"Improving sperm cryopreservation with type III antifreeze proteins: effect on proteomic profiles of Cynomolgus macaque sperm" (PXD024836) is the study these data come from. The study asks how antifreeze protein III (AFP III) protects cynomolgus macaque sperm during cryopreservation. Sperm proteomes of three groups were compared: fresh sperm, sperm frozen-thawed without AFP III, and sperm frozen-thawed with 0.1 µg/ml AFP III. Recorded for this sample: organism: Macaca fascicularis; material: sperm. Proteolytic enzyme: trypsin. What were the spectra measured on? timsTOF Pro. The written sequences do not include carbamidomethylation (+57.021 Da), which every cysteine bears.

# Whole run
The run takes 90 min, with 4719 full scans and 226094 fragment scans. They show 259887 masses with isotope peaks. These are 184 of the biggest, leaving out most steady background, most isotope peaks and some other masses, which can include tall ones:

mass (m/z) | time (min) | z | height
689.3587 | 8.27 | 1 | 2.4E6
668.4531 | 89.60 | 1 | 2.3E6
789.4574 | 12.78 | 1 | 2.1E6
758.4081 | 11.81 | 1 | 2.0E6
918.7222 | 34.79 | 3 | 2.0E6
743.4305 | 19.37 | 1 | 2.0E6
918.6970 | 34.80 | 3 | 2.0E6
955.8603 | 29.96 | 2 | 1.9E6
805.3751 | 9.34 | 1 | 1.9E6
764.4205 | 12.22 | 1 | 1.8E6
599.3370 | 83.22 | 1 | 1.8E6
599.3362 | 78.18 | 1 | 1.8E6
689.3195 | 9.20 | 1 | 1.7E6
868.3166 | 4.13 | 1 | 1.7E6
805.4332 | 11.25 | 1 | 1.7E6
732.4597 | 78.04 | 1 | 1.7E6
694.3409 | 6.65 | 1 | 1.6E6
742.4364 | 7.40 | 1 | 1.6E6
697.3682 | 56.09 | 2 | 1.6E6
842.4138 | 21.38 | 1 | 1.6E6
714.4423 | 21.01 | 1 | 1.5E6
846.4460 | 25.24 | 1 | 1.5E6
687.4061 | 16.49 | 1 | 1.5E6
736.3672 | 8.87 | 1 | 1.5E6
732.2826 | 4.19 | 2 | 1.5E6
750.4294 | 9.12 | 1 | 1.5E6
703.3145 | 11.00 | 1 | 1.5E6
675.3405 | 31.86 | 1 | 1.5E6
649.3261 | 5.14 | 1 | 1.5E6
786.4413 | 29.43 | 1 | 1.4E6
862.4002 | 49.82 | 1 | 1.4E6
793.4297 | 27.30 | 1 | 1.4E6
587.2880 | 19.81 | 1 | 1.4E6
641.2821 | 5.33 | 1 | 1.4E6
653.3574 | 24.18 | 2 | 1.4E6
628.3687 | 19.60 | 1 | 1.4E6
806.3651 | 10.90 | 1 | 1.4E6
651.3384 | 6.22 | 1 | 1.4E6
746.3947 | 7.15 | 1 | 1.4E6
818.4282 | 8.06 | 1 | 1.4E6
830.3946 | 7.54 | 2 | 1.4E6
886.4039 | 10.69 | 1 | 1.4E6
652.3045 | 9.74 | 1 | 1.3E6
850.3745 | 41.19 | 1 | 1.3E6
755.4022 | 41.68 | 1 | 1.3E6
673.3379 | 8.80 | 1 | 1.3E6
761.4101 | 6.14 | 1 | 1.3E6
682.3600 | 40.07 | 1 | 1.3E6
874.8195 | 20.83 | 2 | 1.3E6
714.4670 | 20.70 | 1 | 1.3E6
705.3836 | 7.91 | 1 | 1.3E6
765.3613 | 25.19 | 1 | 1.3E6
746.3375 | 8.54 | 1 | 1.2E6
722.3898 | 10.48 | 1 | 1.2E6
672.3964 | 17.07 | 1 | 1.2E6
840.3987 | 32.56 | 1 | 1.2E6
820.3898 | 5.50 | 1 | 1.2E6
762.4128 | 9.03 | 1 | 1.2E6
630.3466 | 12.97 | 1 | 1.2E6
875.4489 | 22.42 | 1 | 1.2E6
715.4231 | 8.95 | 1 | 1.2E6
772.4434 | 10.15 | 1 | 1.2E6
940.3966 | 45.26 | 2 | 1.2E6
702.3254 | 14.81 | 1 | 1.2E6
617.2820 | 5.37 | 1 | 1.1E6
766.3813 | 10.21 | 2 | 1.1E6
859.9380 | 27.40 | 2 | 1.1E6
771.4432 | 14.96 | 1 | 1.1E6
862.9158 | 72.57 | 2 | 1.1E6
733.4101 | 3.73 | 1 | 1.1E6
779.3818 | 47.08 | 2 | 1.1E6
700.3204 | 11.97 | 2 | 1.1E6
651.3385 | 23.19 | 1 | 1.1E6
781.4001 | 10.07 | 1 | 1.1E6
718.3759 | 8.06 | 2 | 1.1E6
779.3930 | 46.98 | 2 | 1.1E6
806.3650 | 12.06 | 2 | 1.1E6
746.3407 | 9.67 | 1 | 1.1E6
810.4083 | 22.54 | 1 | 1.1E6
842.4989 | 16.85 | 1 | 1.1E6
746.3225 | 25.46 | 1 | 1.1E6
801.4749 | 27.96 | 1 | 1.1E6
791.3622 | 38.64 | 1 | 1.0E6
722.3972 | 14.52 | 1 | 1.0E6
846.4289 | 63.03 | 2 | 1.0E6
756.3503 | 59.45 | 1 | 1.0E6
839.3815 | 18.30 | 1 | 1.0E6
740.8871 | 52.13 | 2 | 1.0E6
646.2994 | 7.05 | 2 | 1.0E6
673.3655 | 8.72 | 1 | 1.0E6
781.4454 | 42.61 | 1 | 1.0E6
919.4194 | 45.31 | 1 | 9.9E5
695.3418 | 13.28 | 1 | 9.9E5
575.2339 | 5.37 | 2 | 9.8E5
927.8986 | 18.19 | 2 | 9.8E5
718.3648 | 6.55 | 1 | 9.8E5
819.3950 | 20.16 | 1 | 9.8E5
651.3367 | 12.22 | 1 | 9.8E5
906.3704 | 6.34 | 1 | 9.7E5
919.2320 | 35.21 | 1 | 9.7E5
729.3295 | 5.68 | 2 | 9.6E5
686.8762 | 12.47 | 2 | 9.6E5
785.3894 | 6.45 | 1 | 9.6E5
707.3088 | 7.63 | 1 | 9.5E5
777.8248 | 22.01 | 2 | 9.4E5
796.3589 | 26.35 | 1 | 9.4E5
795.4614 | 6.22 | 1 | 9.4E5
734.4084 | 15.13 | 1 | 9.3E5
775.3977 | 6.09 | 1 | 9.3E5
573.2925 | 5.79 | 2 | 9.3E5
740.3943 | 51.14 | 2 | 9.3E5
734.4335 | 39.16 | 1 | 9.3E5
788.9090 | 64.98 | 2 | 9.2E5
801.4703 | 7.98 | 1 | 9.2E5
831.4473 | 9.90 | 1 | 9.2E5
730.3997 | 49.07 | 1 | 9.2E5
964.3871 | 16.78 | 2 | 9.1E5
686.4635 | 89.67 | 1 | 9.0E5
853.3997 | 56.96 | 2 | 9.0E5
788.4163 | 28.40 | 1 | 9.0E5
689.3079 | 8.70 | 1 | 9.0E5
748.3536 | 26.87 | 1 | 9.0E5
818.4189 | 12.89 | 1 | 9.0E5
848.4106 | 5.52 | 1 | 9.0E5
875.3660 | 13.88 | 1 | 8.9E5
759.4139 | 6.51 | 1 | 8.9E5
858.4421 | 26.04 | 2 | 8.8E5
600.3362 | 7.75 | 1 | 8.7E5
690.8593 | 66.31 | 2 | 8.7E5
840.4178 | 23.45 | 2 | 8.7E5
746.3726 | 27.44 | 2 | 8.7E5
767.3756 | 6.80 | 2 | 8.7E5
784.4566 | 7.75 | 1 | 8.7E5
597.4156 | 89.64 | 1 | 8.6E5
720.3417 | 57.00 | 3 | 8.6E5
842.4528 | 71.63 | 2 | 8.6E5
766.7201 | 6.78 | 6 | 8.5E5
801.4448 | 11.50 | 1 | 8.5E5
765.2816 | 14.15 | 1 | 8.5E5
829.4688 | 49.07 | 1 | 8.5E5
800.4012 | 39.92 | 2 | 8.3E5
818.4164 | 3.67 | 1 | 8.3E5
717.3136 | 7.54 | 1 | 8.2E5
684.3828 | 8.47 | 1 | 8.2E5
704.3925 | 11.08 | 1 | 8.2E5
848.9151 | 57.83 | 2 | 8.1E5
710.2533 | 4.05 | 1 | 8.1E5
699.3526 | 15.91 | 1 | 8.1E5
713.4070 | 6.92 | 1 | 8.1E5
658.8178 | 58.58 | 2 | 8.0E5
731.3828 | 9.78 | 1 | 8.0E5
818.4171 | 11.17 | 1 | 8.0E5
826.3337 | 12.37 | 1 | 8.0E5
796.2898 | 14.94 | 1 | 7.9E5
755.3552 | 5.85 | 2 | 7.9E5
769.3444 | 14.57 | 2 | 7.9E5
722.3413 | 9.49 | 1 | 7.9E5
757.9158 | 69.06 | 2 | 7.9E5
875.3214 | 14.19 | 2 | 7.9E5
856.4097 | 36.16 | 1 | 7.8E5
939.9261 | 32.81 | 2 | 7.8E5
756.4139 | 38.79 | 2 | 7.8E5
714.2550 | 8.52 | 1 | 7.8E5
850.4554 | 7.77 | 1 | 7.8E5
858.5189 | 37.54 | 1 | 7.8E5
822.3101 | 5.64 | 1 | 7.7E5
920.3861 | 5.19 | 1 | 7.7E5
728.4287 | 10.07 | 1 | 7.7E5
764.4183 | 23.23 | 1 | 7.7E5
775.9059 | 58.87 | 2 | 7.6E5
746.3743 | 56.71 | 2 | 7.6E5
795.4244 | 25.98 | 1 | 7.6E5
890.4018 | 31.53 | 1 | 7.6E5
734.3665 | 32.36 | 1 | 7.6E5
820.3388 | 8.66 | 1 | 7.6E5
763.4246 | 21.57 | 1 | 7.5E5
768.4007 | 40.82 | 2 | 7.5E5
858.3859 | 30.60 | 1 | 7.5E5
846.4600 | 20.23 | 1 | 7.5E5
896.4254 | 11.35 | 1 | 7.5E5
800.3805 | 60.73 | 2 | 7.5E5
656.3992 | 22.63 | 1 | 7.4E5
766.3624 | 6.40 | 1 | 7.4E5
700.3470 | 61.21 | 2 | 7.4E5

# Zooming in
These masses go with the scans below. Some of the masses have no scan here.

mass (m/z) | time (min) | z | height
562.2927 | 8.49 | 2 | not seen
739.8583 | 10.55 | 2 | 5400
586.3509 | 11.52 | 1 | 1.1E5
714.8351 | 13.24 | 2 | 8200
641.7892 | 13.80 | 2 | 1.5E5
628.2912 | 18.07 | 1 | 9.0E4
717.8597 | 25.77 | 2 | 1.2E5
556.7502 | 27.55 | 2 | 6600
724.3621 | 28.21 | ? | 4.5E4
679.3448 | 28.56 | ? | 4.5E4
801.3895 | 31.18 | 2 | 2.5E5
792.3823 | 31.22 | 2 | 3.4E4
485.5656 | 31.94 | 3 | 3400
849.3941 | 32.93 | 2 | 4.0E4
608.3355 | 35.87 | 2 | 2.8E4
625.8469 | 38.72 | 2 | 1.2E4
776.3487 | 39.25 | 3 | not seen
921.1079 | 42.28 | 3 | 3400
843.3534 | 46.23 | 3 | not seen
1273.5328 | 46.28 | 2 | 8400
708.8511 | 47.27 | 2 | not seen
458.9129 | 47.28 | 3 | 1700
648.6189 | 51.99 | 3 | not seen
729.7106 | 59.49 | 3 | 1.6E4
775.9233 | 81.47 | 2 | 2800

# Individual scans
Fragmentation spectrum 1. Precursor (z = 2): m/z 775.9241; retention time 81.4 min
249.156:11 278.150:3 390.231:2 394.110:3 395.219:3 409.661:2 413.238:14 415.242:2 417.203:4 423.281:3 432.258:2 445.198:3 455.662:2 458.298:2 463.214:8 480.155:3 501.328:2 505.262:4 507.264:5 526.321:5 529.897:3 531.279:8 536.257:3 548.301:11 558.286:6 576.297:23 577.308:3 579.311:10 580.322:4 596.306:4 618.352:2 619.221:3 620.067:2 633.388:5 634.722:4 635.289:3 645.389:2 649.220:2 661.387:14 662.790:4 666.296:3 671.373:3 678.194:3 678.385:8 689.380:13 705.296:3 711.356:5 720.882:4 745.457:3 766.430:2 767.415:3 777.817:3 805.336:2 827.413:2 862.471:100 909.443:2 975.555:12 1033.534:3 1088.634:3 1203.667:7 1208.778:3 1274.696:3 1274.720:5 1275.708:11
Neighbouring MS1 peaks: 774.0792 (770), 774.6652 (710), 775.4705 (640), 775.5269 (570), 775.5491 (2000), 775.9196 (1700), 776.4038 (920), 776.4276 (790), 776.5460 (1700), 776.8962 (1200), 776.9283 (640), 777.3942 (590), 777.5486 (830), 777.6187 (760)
Explained peaks: 432.258 (y4); 579.311 (y5 +F); 678.385 (y6 +V); 862.471 (y8 +PS); 975.555 (y9 +L); 1088.634 (y10 +L); 1203.667 (y11 +D); 1274.696 (y12 +A); 463.214 (b4); 576.297 (b5 +L); 689.380 (b6 +L); 445.198 (b4-H2O); 558.286 (b5-H2O); 671.373 (b6-H2O); 249.156 (a2); 548.301 (a5); 661.387 (a6); 767.415 (precursor-NH3++); 413.238 (int. LADL)
Top hit: YLADLLPSVFGSLR
Estimated confidence: 99%

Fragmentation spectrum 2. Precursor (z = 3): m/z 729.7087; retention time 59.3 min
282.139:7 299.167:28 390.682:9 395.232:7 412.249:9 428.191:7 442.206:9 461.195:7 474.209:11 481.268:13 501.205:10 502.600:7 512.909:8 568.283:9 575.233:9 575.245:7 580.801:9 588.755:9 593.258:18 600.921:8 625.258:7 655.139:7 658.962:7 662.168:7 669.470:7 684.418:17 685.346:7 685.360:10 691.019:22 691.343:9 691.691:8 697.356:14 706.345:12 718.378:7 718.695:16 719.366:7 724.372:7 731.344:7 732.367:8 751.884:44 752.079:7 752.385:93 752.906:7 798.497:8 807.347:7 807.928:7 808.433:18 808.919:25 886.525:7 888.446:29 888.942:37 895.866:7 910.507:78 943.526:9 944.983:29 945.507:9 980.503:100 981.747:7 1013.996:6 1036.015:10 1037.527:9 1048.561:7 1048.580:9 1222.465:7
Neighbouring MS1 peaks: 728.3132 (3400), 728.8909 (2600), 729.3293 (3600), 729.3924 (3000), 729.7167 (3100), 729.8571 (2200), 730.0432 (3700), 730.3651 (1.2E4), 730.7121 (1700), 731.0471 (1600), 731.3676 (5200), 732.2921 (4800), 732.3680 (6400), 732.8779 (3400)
Explained peaks: 684.418 (y5); 910.507 (y7 +PE); 751.884 (y12++); 808.433 (y13++ +L); 888.446 (y14++ +C); 944.983 (y15++ +L); 980.503 (y16++ +A); 299.167 (b3 +VQA); 412.249 (b4 +L); 685.360 (b6 +CL); 1036.015 (y17-NH3++); 282.139 (b3-NH3); 395.232 (b4-NH3); 888.942 (y14++ 13C)
Top hit: VQALCLPETQHPEWPLLR
Estimated confidence: 90%

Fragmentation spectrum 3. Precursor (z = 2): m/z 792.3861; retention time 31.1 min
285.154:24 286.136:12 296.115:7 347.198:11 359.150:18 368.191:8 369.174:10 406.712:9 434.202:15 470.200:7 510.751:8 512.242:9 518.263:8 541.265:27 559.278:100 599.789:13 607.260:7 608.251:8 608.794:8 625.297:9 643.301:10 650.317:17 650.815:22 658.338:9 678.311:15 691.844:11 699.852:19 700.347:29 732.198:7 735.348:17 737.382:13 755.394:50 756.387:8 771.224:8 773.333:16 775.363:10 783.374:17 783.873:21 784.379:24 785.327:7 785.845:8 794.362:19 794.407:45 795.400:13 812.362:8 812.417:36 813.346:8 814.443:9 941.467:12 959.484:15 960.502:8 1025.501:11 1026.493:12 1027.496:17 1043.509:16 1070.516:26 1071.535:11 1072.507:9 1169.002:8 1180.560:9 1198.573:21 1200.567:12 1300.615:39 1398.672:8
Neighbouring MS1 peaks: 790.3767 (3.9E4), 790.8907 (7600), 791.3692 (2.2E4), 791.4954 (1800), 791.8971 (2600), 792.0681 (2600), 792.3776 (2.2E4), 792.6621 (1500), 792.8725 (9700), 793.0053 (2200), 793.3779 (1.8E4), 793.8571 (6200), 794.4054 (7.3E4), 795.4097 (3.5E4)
Explained peaks: no assignments
Top hit: no reliable match

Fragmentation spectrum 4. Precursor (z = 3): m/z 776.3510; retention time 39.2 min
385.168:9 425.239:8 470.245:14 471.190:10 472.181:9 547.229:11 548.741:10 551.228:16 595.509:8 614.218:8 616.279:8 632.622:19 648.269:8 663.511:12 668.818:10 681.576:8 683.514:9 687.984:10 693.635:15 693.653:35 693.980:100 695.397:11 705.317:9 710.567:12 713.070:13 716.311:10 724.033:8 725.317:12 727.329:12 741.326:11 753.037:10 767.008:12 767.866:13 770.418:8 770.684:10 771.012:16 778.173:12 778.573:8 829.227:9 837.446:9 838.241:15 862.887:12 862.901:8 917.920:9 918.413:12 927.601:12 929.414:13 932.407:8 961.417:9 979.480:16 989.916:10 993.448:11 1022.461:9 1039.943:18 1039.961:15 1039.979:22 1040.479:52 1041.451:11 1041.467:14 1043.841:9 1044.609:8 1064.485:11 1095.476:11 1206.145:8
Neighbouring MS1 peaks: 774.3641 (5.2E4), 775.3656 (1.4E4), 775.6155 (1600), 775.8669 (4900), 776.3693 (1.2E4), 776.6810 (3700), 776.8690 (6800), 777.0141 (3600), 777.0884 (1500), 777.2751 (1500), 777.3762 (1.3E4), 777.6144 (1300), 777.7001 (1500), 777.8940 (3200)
Explained peaks: 979.480 (y8); 741.326 (y12++); 1039.979 (y17++); 727.329 (y18+++ +T); 961.417 (b8); 725.317 (b12++); 917.920 (y15-H2O++); 918.413 (y15-NH3++); 716.311 (b12-H2O++); 770.684 (precursor-NH3+++); 771.012 (precursor-NH3+++ 13C); 1040.479 (y17++ 13C)
Top hit: FTPEENKDYSHTLTCVTER
Estimated confidence: 65%

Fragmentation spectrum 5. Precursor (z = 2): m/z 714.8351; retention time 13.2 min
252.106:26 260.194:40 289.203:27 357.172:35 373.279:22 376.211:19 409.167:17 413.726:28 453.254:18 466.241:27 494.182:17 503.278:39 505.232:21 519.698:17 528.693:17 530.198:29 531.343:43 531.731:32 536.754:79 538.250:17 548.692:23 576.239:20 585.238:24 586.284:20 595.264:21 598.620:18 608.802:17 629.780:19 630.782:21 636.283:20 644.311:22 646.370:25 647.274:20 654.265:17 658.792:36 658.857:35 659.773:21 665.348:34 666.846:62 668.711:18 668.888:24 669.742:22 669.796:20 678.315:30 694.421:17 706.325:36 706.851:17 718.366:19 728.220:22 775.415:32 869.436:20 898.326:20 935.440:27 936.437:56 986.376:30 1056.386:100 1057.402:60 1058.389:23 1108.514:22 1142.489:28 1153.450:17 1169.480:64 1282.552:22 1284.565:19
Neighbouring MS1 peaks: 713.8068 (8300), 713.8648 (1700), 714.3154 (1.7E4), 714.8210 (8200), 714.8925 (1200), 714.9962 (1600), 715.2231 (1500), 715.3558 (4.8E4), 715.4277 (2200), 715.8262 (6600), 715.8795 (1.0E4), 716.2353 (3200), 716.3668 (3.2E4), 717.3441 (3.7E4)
Explained peaks: 260.194 (y2 +LK); 373.279 (y3 +I); 531.343 (y5 +SA); 646.370 (y6 +D); 775.415 (y7 +E); 935.440 (y8 +C); 536.754 (y9++ +H); 629.780 (y11++ +AD); 357.172 (b4); 654.265 (b6 +HC); 898.326 (b8 +ED); 1056.386 (b10 +SA); 528.693 (b10++); 1169.480 (b11 +I); 585.238 (b11++); 1282.552 (b12 +L); 519.698 (b10-H2O++); 576.239 (b11-H2O++); 706.325 (precursor-NH3++)
Top hit: LGADHCEDSAILK
Estimated confidence: 99%

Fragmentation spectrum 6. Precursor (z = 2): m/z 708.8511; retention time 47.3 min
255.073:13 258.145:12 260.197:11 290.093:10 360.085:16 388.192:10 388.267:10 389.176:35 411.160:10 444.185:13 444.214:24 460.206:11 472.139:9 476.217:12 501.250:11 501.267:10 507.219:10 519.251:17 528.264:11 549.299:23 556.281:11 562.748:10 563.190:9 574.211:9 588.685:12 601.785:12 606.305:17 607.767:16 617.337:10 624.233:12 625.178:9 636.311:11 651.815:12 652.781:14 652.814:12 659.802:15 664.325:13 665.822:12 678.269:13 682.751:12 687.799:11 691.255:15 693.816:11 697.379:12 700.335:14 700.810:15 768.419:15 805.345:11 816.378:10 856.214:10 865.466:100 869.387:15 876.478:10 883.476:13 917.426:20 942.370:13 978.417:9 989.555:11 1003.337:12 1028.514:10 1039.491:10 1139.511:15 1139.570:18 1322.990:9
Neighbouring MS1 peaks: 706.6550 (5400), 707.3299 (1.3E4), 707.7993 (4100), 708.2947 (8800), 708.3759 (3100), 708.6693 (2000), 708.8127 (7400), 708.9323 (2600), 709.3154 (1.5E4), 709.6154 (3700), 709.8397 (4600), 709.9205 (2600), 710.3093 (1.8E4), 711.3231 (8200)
Explained peaks: no assignments
Top hit: not identified

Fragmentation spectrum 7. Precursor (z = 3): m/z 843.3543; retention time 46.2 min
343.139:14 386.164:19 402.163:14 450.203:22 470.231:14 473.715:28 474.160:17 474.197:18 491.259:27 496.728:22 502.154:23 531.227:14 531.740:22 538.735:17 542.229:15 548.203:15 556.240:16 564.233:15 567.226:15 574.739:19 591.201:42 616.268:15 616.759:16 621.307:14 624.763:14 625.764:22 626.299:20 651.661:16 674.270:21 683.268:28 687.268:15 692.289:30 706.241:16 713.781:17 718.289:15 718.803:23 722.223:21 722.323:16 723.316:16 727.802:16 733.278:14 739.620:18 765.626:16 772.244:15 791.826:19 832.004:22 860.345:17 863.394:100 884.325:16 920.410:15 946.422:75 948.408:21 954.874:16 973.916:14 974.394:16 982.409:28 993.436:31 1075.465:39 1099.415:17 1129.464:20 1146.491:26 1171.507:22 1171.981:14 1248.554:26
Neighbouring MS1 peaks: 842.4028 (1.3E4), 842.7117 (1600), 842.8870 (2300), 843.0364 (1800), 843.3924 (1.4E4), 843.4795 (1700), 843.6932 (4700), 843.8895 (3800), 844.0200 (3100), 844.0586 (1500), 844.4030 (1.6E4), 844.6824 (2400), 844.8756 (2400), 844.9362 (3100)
Explained peaks: 491.259 (y4); 946.422 (y8); 473.715 (y8++); 1075.465 (y9 +E); 1146.491 (y10 +A); 982.409 (y18++); 1171.507 (y22++); 863.394 (b9); 1129.464 (y10-NH3); 973.916 (y18-NH3++); 474.197 (int. AIEC); 502.154 (int. T(-h2o)EEC)
Top hit: WSGFSGGAIECETAENT(-h2o)EECIAK
Estimated confidence: 15%
Other candidates: WSGFSGGAIECETAENTEE(-h2o)CIAK 10%; WSGFSGGAIECETAENTE(-h2o)ECIAK 10%
Positional isomers that this scan does not fully resolve.

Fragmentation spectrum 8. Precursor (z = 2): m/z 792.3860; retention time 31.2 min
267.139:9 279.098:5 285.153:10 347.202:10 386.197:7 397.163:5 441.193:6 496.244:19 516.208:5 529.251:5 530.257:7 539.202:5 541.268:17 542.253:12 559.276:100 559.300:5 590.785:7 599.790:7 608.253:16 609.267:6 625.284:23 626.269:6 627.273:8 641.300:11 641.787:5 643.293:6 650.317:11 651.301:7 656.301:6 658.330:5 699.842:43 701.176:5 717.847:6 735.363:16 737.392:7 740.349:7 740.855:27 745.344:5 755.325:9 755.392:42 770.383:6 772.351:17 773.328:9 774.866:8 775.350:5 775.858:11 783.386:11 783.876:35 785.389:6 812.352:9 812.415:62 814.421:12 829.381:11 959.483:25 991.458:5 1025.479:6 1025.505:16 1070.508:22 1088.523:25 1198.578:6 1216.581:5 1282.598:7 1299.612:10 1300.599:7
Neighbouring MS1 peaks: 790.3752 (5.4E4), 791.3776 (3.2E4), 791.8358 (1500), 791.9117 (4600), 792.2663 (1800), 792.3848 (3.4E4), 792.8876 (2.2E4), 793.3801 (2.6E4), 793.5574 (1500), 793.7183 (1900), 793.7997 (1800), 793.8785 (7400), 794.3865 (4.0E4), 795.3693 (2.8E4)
Explained peaks: 347.202 (y3 +TAR); 559.276 (y5 +PD); 755.392 (y7 +PV); 812.415 (y8 +G); 959.483 (y9 +F); 1088.523 (y10 +E); 1216.581 (y11 +Q); 1299.612 (y12 +T(-h2o)); 650.317 (y12++); 699.842 (y13++ +V); 735.363 (y14++ +A); 285.153 (b3 +NAV); 496.244 (b5 +T(-h2o)Q); 625.284 (b6 +E); 772.351 (b7 +F); 829.381 (b8 +G); 1025.505 (b10 +PV); 541.268 (y5-H2O); 542.253 (y5-NH3); 737.392 (y7-H2O); 1070.508 (y10-H2O); 1198.578 (y11-H2O); 599.790 (y11-H2O++); 1282.598 (y12-NH3); 641.300 (y12-H2O++); 641.787 (y12-NH3++); 267.139 (b3-H2O); 608.253 (b6-NH3); 755.325 (b7-NH3); 812.352 (b8-NH3); 783.386 (precursor-H2O++); 783.876 (precursor-NH3++)
Top hit: NAVT(-h2o)QEFGPVPDTAR
Estimated confidence: 60%
Other candidates: NAVTQE(-h2o)FGPVPDTAR 25%
Positional isomers that this scan does not fully resolve.

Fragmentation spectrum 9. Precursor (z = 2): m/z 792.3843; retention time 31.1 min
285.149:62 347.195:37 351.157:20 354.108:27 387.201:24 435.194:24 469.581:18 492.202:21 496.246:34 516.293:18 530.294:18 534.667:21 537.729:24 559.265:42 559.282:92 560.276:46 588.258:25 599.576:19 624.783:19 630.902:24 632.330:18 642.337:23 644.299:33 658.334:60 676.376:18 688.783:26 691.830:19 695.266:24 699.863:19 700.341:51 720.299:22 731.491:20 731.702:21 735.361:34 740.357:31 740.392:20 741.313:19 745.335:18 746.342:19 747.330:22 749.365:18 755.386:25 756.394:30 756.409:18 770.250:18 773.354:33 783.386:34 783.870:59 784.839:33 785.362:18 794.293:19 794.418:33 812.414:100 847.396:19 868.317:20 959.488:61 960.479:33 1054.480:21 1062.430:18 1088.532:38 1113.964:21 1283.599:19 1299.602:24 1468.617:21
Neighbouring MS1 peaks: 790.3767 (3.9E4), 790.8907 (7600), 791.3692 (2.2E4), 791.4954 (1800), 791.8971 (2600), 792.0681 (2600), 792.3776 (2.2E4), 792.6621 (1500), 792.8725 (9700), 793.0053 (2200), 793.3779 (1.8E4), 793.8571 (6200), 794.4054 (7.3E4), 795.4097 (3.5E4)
Explained peaks: 347.195 (y3 +TAR); 559.282 (y5 +PD); 658.334 (y6 +V); 755.386 (y7 +P); 812.414 (y8 +G); 959.488 (y9 +F); 1088.532 (y10 +E); 1299.602 (y12 +T(-h2o)Q); 699.863 (y13++ +V); 735.361 (y14++ +A); 285.149 (b3 +NAV); 496.246 (b5 +T(-h2o)Q); 794.418 (y8-H2O); 351.157 (b4-NH3); 783.386 (precursor-H2O++); 783.870 (precursor-NH3++)
Top hit: NAVT(-h2o)QEFGPVPDTAR
Estimated confidence: 40%

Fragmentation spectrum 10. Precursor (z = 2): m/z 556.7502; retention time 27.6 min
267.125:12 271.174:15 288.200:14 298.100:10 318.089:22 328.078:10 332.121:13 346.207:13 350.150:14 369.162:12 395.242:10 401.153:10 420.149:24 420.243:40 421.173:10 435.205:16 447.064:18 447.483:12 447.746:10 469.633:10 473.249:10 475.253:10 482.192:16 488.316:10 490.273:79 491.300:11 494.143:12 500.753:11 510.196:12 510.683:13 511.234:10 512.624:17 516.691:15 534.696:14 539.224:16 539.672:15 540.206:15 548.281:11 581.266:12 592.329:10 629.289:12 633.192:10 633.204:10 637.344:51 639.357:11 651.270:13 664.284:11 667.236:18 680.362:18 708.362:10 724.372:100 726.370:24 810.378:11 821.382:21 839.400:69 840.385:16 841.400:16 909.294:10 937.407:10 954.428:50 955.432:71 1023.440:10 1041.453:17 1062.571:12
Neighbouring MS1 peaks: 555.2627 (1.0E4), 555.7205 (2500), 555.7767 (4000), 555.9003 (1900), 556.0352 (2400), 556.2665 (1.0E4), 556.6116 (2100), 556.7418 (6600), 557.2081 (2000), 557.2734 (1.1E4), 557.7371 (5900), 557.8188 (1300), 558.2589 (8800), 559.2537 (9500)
Explained peaks: 288.200 (y2 +IR); 490.273 (y4 +AM); 637.344 (y5 +F); 724.372 (y6 +S); 839.400 (y7 +D); 954.428 (y8 +D); 1041.453 (y9 +S); 271.174 (y2-NH3); 473.249 (y4-NH3); 821.382 (y7-H2O); 937.407 (y8-NH3); 1023.440 (y9-H2O); 318.089 (int. SDD); 350.150 (int. FAM)
Top hit: ASDDSFAMIR
Estimated confidence: 99%

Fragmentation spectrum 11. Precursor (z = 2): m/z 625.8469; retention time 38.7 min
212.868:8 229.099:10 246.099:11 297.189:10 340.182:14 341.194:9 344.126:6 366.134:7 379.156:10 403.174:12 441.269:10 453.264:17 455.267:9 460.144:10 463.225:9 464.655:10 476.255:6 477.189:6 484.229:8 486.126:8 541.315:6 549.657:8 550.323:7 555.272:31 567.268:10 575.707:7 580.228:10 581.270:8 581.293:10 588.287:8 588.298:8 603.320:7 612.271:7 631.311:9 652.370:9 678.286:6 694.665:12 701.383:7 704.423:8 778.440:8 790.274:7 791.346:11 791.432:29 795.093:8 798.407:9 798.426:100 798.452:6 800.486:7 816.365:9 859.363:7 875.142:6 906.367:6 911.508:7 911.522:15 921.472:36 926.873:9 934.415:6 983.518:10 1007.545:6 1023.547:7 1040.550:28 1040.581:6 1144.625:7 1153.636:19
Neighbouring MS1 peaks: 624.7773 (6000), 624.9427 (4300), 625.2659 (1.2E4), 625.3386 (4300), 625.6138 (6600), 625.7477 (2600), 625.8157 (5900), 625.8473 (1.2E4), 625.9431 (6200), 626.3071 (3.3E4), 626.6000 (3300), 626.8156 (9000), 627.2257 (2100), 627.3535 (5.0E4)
Explained peaks: 588.298 (y6); 701.383 (y7 +L); 798.426 (y8 +P); 911.522 (y9 +I); 1040.550 (y10 +E); 1153.636 (y11 +I); 340.182 (b3 +PIE); 453.264 (b4 +I); 550.323 (b5 +P); 1007.545 (b10); 297.189 (y3-H2O); 484.229 (y5-NH3); 1023.547 (y10-NH3); 555.272 (int. PLSGEA)
Top hit: PIEIPLSGEAPK
Estimated confidence: 99%

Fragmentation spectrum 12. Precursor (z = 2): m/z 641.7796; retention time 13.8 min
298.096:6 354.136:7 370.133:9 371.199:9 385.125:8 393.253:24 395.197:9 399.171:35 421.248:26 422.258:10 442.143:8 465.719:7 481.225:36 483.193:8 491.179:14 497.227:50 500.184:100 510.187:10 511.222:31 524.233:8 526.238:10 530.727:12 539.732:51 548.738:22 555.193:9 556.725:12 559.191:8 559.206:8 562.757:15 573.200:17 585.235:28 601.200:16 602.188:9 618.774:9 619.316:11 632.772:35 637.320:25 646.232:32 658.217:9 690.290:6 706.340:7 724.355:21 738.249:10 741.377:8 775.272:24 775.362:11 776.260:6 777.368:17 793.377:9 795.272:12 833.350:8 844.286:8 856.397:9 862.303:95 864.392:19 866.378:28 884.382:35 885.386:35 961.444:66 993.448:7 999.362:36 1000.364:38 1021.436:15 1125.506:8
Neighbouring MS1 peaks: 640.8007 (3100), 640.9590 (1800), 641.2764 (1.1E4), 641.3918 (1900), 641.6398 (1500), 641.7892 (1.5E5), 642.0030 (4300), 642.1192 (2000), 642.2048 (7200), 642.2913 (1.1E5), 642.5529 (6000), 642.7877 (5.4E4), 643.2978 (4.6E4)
Explained peaks: 399.171 (y3 +HGW); 559.206 (y4 +C); 646.232 (y5 +S); 775.272 (y6 +E); 862.303 (y7 +S); 999.362 (y8 +H); 500.184 (y8++); 556.725 (y9++ +I); 585.235 (y10++ +G); 421.248 (b4); 637.320 (b6 +SE); 724.355 (b7 +S); 884.382 (b8 +C); 1021.436 (b9 +H); 511.222 (b9++); 539.732 (b10++ +G); 844.286 (y7-H2O); 491.179 (y8-H2O++); 619.316 (b6-H2O); 706.340 (b7-H2O); 866.378 (b8-H2O); 530.727 (b10-H2O++); 393.253 (a4); 993.448 (a9); 632.772 (precursor-H2O++); 354.136 (int. HSE); 385.125 (int. SCH); 395.197 (int. GIHS); 442.143 (int. SCHG); 885.386 (b8 13C); 1000.364 (y8 13C)
Top hit: LGIHSESCHGW
Estimated confidence: 99%

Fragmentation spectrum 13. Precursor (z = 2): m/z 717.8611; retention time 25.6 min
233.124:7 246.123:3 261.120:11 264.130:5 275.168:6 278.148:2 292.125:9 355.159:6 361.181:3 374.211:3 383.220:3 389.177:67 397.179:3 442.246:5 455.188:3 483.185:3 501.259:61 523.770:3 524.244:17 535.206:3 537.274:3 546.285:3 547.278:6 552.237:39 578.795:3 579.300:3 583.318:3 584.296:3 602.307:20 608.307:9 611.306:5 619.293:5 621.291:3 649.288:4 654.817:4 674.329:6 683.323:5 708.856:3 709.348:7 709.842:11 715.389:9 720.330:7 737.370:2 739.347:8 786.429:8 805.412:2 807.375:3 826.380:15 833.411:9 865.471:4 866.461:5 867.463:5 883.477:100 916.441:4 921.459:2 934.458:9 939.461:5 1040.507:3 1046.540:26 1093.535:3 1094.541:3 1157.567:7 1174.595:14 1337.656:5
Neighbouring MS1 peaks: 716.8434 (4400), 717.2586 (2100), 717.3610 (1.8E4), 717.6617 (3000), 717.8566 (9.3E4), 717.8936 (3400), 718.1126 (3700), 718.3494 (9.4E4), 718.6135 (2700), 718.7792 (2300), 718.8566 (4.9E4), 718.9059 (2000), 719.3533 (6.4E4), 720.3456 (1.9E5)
Explained peaks: 275.168 (y2 +QK); 501.259 (y4 +PE); 602.307 (y5 +T); 715.389 (y6 +L); 786.429 (y7 +A); 883.477 (y8 +P); 442.246 (y8++); 1046.540 (y9 +Y); 523.770 (y9++); 1174.595 (y10 +Q); 1337.656 (y11 +Y); 261.120 (b2 +PY); 389.177 (b3 +Q); 552.237 (b4 +Y); 649.288 (b5 +P); 720.330 (b6 +A); 833.411 (b7 +L); 934.458 (b8 +T); 584.296 (y5-H2O); 865.471 (y8-H2O); 1157.567 (y10-NH3); 578.795 (y10-H2O++); 535.206 (b4-NH3); 916.441 (b8-H2O); 233.124 (a2); 361.181 (a3); 524.244 (a4); 621.291 (a5); 805.412 (a7); 708.856 (precursor-H2O++); 709.348 (precursor-NH3++); 264.130 (int. YQ-CO); 292.125 (int. YQ); 355.159 (int. PEQ); 455.188 (int. YQY); 579.300 (y10-H2O++ 13C)
Top hit: PYQYPALTPEQK
Estimated confidence: 99%

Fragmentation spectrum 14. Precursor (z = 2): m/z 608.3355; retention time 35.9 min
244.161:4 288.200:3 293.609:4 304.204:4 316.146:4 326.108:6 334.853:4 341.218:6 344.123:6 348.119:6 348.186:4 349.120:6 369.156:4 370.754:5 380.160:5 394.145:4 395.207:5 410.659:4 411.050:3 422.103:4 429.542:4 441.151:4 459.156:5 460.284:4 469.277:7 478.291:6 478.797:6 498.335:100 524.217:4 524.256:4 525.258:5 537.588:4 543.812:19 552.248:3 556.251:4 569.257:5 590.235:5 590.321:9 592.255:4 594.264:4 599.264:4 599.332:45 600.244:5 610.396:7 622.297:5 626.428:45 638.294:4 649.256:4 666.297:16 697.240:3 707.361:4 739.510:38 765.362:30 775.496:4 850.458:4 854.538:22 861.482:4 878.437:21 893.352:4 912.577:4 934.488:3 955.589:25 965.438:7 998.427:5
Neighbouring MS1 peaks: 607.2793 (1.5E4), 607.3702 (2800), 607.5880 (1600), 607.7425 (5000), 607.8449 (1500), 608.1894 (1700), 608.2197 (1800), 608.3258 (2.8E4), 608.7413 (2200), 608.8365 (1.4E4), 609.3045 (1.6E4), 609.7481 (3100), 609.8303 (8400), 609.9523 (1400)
Explained peaks: 288.200 (y2 +LR); 498.335 (y4 +PI); 626.428 (y5 +K); 739.510 (y6 +I); 854.538 (y7 +D); 955.589 (y8 +T); 478.291 (y8++); 543.812 (y9++ +M); 344.123 (b3-H2O); 599.332 (precursor-H2O++); 348.119 (int. MTD); 478.797 (y8++ 13C)
Top hit: EMTDIKPILR
Estimated confidence: 99%

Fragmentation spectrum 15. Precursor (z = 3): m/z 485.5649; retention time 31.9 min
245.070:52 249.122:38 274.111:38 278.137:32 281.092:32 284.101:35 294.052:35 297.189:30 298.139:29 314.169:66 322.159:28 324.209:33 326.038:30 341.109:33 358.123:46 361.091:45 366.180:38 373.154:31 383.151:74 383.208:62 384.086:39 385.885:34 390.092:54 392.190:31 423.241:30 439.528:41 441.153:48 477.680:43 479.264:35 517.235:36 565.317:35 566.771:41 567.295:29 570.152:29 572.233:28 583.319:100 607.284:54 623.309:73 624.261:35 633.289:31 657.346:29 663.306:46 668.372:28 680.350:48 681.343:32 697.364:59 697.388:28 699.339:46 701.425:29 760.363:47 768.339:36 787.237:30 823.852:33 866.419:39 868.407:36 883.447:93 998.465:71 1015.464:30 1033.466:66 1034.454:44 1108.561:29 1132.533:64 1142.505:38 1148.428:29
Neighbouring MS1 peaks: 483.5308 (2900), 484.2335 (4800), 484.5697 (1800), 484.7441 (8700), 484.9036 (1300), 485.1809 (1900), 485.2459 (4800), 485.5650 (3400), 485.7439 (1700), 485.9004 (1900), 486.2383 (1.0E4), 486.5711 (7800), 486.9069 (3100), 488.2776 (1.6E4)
Explained peaks: 383.208 (y3 +AHR); 697.364 (y6 +NSI); 883.447 (y7 +W); 998.465 (y8 +D); 479.264 (y4-NH3); 565.317 (y5-H2O); 680.350 (y6-NH3); 866.419 (y7-NH3)
Top hit: LEDVDWNSIAHR
Estimated confidence: 90%

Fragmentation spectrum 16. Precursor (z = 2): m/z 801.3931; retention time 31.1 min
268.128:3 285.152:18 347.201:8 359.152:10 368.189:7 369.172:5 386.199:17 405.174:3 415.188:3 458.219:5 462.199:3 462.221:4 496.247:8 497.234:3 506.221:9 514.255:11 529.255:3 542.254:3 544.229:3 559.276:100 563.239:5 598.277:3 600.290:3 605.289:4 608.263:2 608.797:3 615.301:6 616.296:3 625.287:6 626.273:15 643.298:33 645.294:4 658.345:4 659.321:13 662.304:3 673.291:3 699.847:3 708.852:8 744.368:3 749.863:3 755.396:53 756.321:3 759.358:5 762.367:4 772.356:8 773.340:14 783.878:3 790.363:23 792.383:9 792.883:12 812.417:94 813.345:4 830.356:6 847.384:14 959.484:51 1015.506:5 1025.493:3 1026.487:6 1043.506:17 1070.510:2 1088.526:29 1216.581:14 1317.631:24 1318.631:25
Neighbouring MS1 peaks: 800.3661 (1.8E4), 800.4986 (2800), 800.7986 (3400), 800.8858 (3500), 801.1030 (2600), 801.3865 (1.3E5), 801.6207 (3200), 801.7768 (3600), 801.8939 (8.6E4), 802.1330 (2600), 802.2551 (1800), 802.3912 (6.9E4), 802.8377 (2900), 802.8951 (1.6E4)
Explained peaks: 347.201 (y3 +TAR); 462.221 (y4 +D); 559.276 (y5 +P); 658.345 (y6 +V); 755.396 (y7 +P); 812.417 (y8 +G); 959.484 (y9 +F); 1088.526 (y10 +E); 1216.581 (y11 +Q); 608.797 (y11++); 1317.631 (y12 +T); 659.321 (y12++); 708.852 (y13++ +V); 744.368 (y14++ +A); 285.152 (b3 +NAV); 386.199 (b4 +T); 514.255 (b5 +Q); 643.298 (b6 +E); 790.363 (b7 +F); 847.384 (b8 +G); 1043.506 (b10 +PV); 542.254 (y5-NH3); 1070.510 (y10-H2O); 699.847 (y13-H2O++); 268.128 (b3-NH3); 368.189 (b4-H2O); 369.172 (b4-NH3); 496.247 (b5-H2O); 497.234 (b5-NH3); 625.287 (b6-H2O); 626.273 (b6-NH3); 772.356 (b7-H2O); 773.340 (b7-NH3); 830.356 (b8-NH3); 1025.493 (b10-H2O); 1026.487 (b10-NH3); 615.301 (a6); 762.367 (a7); 1015.506 (a10); 792.383 (precursor-H2O++); 792.883 (precursor-NH3++); 359.152 (int. TQE); 405.174 (int. QEF); 458.219 (int. VTQE); 506.221 (int. TQEF); 1318.631 (y12 13C)
Top hit: NAVTQEFGPVPDTAR
Estimated confidence: 99%

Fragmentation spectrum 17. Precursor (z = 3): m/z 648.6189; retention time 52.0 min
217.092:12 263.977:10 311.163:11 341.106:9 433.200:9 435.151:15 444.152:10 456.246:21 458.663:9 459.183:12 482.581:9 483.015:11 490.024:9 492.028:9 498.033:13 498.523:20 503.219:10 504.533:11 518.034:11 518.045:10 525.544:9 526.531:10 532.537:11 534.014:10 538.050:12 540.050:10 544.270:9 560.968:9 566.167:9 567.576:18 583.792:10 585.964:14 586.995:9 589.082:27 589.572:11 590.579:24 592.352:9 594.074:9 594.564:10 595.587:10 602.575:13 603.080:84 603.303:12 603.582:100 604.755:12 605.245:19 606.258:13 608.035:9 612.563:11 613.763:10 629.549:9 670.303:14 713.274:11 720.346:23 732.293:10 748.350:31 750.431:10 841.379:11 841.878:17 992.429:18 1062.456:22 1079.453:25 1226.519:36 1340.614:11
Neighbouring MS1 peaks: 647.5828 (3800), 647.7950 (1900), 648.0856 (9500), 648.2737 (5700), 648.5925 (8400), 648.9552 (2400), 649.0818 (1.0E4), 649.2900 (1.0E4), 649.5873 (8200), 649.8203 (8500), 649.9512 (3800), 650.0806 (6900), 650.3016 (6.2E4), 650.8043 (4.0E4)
Explained peaks: 748.350 (y6); 992.429 (y8 +DE); 1079.453 (y9 +S); 1226.519 (y10 +F); 613.763 (y10++); 670.303 (y11++ +L); 841.379 (y15++); 435.151 (b4); 605.245 (b6 +AV); 604.755 (y10-H2O++); 841.878 (y15++ 13C)
Top hit: FDGDAVLFSDESEHFTK
Estimated confidence: 90%

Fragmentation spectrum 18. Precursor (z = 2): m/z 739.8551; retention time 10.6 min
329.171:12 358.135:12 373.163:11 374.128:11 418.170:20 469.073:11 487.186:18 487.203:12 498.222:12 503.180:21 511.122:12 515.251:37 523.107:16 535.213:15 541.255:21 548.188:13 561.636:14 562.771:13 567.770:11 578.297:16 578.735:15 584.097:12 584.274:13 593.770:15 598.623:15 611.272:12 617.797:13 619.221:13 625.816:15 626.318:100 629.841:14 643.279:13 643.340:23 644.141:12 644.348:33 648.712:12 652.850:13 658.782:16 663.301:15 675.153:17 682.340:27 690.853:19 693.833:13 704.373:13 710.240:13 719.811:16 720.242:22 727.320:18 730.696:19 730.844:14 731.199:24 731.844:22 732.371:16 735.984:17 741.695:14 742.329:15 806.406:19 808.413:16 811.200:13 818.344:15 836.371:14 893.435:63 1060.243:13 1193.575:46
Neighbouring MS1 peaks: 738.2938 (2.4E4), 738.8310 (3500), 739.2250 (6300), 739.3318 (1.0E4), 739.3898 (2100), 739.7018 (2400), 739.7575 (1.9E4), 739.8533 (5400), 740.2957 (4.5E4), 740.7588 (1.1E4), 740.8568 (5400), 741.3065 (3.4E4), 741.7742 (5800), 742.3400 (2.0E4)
Explained peaks: 515.251 (y4); 643.340 (y5 +K); 806.406 (y6 +Y); 893.435 (y7 +S); 1193.575 (y10 +SNV); 682.340 (y12++ +GI); 373.163 (b4); 487.203 (b5 +N); 836.371 (b8 +VSY); 498.222 (y4-NH3); 626.318 (y5-NH3); 730.844 (precursor-H2O++)
Top hit: DGISNVSYKPNER
Estimated confidence: 99%

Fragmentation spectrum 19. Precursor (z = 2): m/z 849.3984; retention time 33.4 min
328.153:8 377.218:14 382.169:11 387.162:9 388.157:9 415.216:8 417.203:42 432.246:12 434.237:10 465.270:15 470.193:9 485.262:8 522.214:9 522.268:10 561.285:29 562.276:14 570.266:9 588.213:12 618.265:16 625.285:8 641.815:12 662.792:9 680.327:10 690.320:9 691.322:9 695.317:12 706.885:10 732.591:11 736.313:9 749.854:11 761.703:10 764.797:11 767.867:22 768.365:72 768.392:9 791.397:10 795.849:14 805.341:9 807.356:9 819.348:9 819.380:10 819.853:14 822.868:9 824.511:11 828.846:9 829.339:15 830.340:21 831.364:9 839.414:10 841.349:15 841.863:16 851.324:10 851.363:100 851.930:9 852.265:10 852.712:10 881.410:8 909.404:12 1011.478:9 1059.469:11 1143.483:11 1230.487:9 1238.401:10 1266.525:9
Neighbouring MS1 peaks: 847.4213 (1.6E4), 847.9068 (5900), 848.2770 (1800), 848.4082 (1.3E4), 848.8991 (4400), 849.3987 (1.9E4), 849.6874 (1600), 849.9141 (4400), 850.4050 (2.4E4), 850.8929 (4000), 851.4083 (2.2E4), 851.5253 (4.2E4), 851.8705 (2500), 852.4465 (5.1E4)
Explained peaks: 432.246 (y4); 561.285 (y5 +E); 690.320 (y6 +E); 767.867 (y14++); 909.404 (b8); 415.216 (y4-NH3); 881.410 (a8)
Top hit: YPGVSNYQVEEDIGK
Estimated confidence: 90%

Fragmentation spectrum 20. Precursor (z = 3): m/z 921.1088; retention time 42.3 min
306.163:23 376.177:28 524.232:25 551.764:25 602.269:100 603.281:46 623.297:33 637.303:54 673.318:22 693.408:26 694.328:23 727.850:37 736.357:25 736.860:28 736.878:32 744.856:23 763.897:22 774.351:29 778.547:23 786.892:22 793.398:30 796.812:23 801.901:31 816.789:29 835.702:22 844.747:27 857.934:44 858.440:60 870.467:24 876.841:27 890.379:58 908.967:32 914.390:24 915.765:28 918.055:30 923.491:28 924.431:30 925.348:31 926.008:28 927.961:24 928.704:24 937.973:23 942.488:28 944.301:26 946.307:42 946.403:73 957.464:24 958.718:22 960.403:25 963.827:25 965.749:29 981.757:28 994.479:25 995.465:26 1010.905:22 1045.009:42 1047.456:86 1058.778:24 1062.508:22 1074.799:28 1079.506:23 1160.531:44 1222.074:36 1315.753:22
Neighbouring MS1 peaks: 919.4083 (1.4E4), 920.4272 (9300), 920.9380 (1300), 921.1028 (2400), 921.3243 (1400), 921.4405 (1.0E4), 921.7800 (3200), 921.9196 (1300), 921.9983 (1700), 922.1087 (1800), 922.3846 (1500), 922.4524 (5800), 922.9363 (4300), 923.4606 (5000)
Explained peaks: 376.177 (y3 +DNK); 602.269 (y5 +PE); 673.318 (y6 +A); 774.351 (y7 +T); 946.403 (y9 +GD); 1047.456 (y10 +T); 524.232 (y10++); 1160.531 (y11 +L); 736.357 (y14++ +PTL); 786.892 (y15++ +T); 942.488 (b8); 551.764 (b9++ +C); 694.328 (b12++ +STP); 744.856 (b13++ +T); 857.934 (b15++ +LL); 994.479 (b18++ +TGD); 1045.009 (b19++ +T); 727.850 (y14-NH3++); 637.303 (b11-NH3++); 927.961 (b17-H2O++); 736.860 (y14++ 13C); 858.440 (b15++ 13C)
Top hit: LRPPVESYCSTPTLLTGDTAPEDNK
Estimated confidence: 99%

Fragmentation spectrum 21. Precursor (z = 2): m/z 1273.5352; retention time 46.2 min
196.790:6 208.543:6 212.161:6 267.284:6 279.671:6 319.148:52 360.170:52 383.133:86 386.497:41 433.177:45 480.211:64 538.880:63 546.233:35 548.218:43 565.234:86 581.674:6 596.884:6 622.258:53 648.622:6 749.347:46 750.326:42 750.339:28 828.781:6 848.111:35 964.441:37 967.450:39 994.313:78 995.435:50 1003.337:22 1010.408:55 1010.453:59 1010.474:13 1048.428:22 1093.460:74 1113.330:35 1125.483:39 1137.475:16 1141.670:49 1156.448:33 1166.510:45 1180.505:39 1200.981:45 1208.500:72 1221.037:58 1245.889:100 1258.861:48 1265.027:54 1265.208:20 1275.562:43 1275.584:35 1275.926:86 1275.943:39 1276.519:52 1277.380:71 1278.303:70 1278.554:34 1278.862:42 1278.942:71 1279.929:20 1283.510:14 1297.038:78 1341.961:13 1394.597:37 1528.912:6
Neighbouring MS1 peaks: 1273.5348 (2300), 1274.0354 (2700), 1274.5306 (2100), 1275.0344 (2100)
Explained peaks: 749.347 (y6); 964.441 (y8 +NT); 1394.597 (y12); 1180.505 (y22++); 565.234 (b5); 622.258 (b6 +G); 750.326 (b8 +GA); 1265.027 (precursor-NH3++)
Top hit: WSGFSGGAIECETAENTEECIAK
Estimated confidence: 90%

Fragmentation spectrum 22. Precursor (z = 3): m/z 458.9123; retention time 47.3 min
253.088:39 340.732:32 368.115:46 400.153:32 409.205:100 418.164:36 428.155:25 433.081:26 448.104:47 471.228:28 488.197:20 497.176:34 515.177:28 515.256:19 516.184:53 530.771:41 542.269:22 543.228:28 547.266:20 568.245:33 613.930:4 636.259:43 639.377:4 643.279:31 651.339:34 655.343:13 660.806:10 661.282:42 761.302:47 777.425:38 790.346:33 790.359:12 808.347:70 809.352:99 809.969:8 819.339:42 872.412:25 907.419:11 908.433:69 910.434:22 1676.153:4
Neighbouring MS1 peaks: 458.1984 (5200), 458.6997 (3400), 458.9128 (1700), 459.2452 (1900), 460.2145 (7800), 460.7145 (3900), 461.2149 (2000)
Explained peaks: 409.205 (y3 +DFK); 661.282 (y5 +DH); 808.347 (y6 +F); 907.419 (y7 +V); 643.279 (y5-H2O); 790.346 (y6-H2O)
Top hit: VLAAIVFDHDFK
Estimated confidence: 90%

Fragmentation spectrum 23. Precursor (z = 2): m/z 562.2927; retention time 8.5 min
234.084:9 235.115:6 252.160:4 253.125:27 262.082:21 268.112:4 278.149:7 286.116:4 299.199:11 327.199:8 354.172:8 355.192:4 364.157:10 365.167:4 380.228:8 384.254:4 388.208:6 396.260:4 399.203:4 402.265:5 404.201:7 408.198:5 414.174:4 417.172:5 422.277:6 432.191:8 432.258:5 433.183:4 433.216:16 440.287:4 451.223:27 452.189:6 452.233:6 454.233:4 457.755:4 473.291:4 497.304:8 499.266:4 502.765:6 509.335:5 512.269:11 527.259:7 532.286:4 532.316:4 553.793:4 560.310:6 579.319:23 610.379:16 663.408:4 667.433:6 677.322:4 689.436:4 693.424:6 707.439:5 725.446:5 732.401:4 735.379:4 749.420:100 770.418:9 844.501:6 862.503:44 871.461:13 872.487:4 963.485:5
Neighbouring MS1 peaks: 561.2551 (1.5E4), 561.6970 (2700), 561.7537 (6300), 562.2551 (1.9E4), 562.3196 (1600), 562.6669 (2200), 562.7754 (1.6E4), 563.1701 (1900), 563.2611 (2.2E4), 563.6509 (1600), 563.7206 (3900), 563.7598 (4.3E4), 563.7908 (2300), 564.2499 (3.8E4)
Explained peaks: 253.125 (y2 +PH); 354.172 (y3 +T); 451.223 (y4 +P); 579.319 (y5 +K); 749.420 (y7 +GL); 862.503 (y8 +I); 262.082 (b2 +TC); 432.191 (b4 +IG); 770.418 (b7 +LKP); 871.461 (b8 +T); 235.115 (y2-H2O); 433.216 (y4-H2O); 732.401 (y7-NH3); 844.501 (y8-H2O); 502.765 (y9-H2O++); 414.174 (b4-H2O); 527.259 (b5-H2O); 234.084 (a2); 327.199 (int. KPT)
Top hit: TCIGLKPTPH
Estimated confidence: 99%

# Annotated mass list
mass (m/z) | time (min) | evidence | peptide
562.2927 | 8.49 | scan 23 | TCIGLKPTPH
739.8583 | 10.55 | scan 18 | DGISNVSYKPNER
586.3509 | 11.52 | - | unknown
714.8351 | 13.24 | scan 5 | LGADHCEDSAILK
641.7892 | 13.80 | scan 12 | LGIHSESCHGW
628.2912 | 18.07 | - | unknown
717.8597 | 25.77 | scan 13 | PYQYPALTPEQK
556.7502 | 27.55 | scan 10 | ASDDSFAMIR
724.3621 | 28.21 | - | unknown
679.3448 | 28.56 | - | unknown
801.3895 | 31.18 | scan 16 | NAVTQEFGPVPDTAR
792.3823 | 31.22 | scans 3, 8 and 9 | NAVT(-h2o)QEFGPVPDTAR (site uncertain)
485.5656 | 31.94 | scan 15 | LEDVDWNSIAHR
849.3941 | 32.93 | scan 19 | YPGVSNYQVEEDIGK
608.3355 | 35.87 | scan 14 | EMTDIKPILR
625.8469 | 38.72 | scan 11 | PIEIPLSGEAPK
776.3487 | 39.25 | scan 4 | FTPEENKDYSHTLTCVTER (uncertain)
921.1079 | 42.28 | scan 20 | LRPPVESYCSTPTLLTGDTAPEDNK
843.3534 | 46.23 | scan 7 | WSGFSGGAIECETAENT(-h2o)EECIAK (only a guess)
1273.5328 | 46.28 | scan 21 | WSGFSGGAIECETAENTEECIAK
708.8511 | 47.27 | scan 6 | unknown
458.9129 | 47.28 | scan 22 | VLAAIVFDHDFK
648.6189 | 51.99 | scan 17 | FDGDAVLFSDESEHFTK
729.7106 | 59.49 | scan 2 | VQALCLPETQHPEWPLLR
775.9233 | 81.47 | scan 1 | YLADLLPSVFGSLR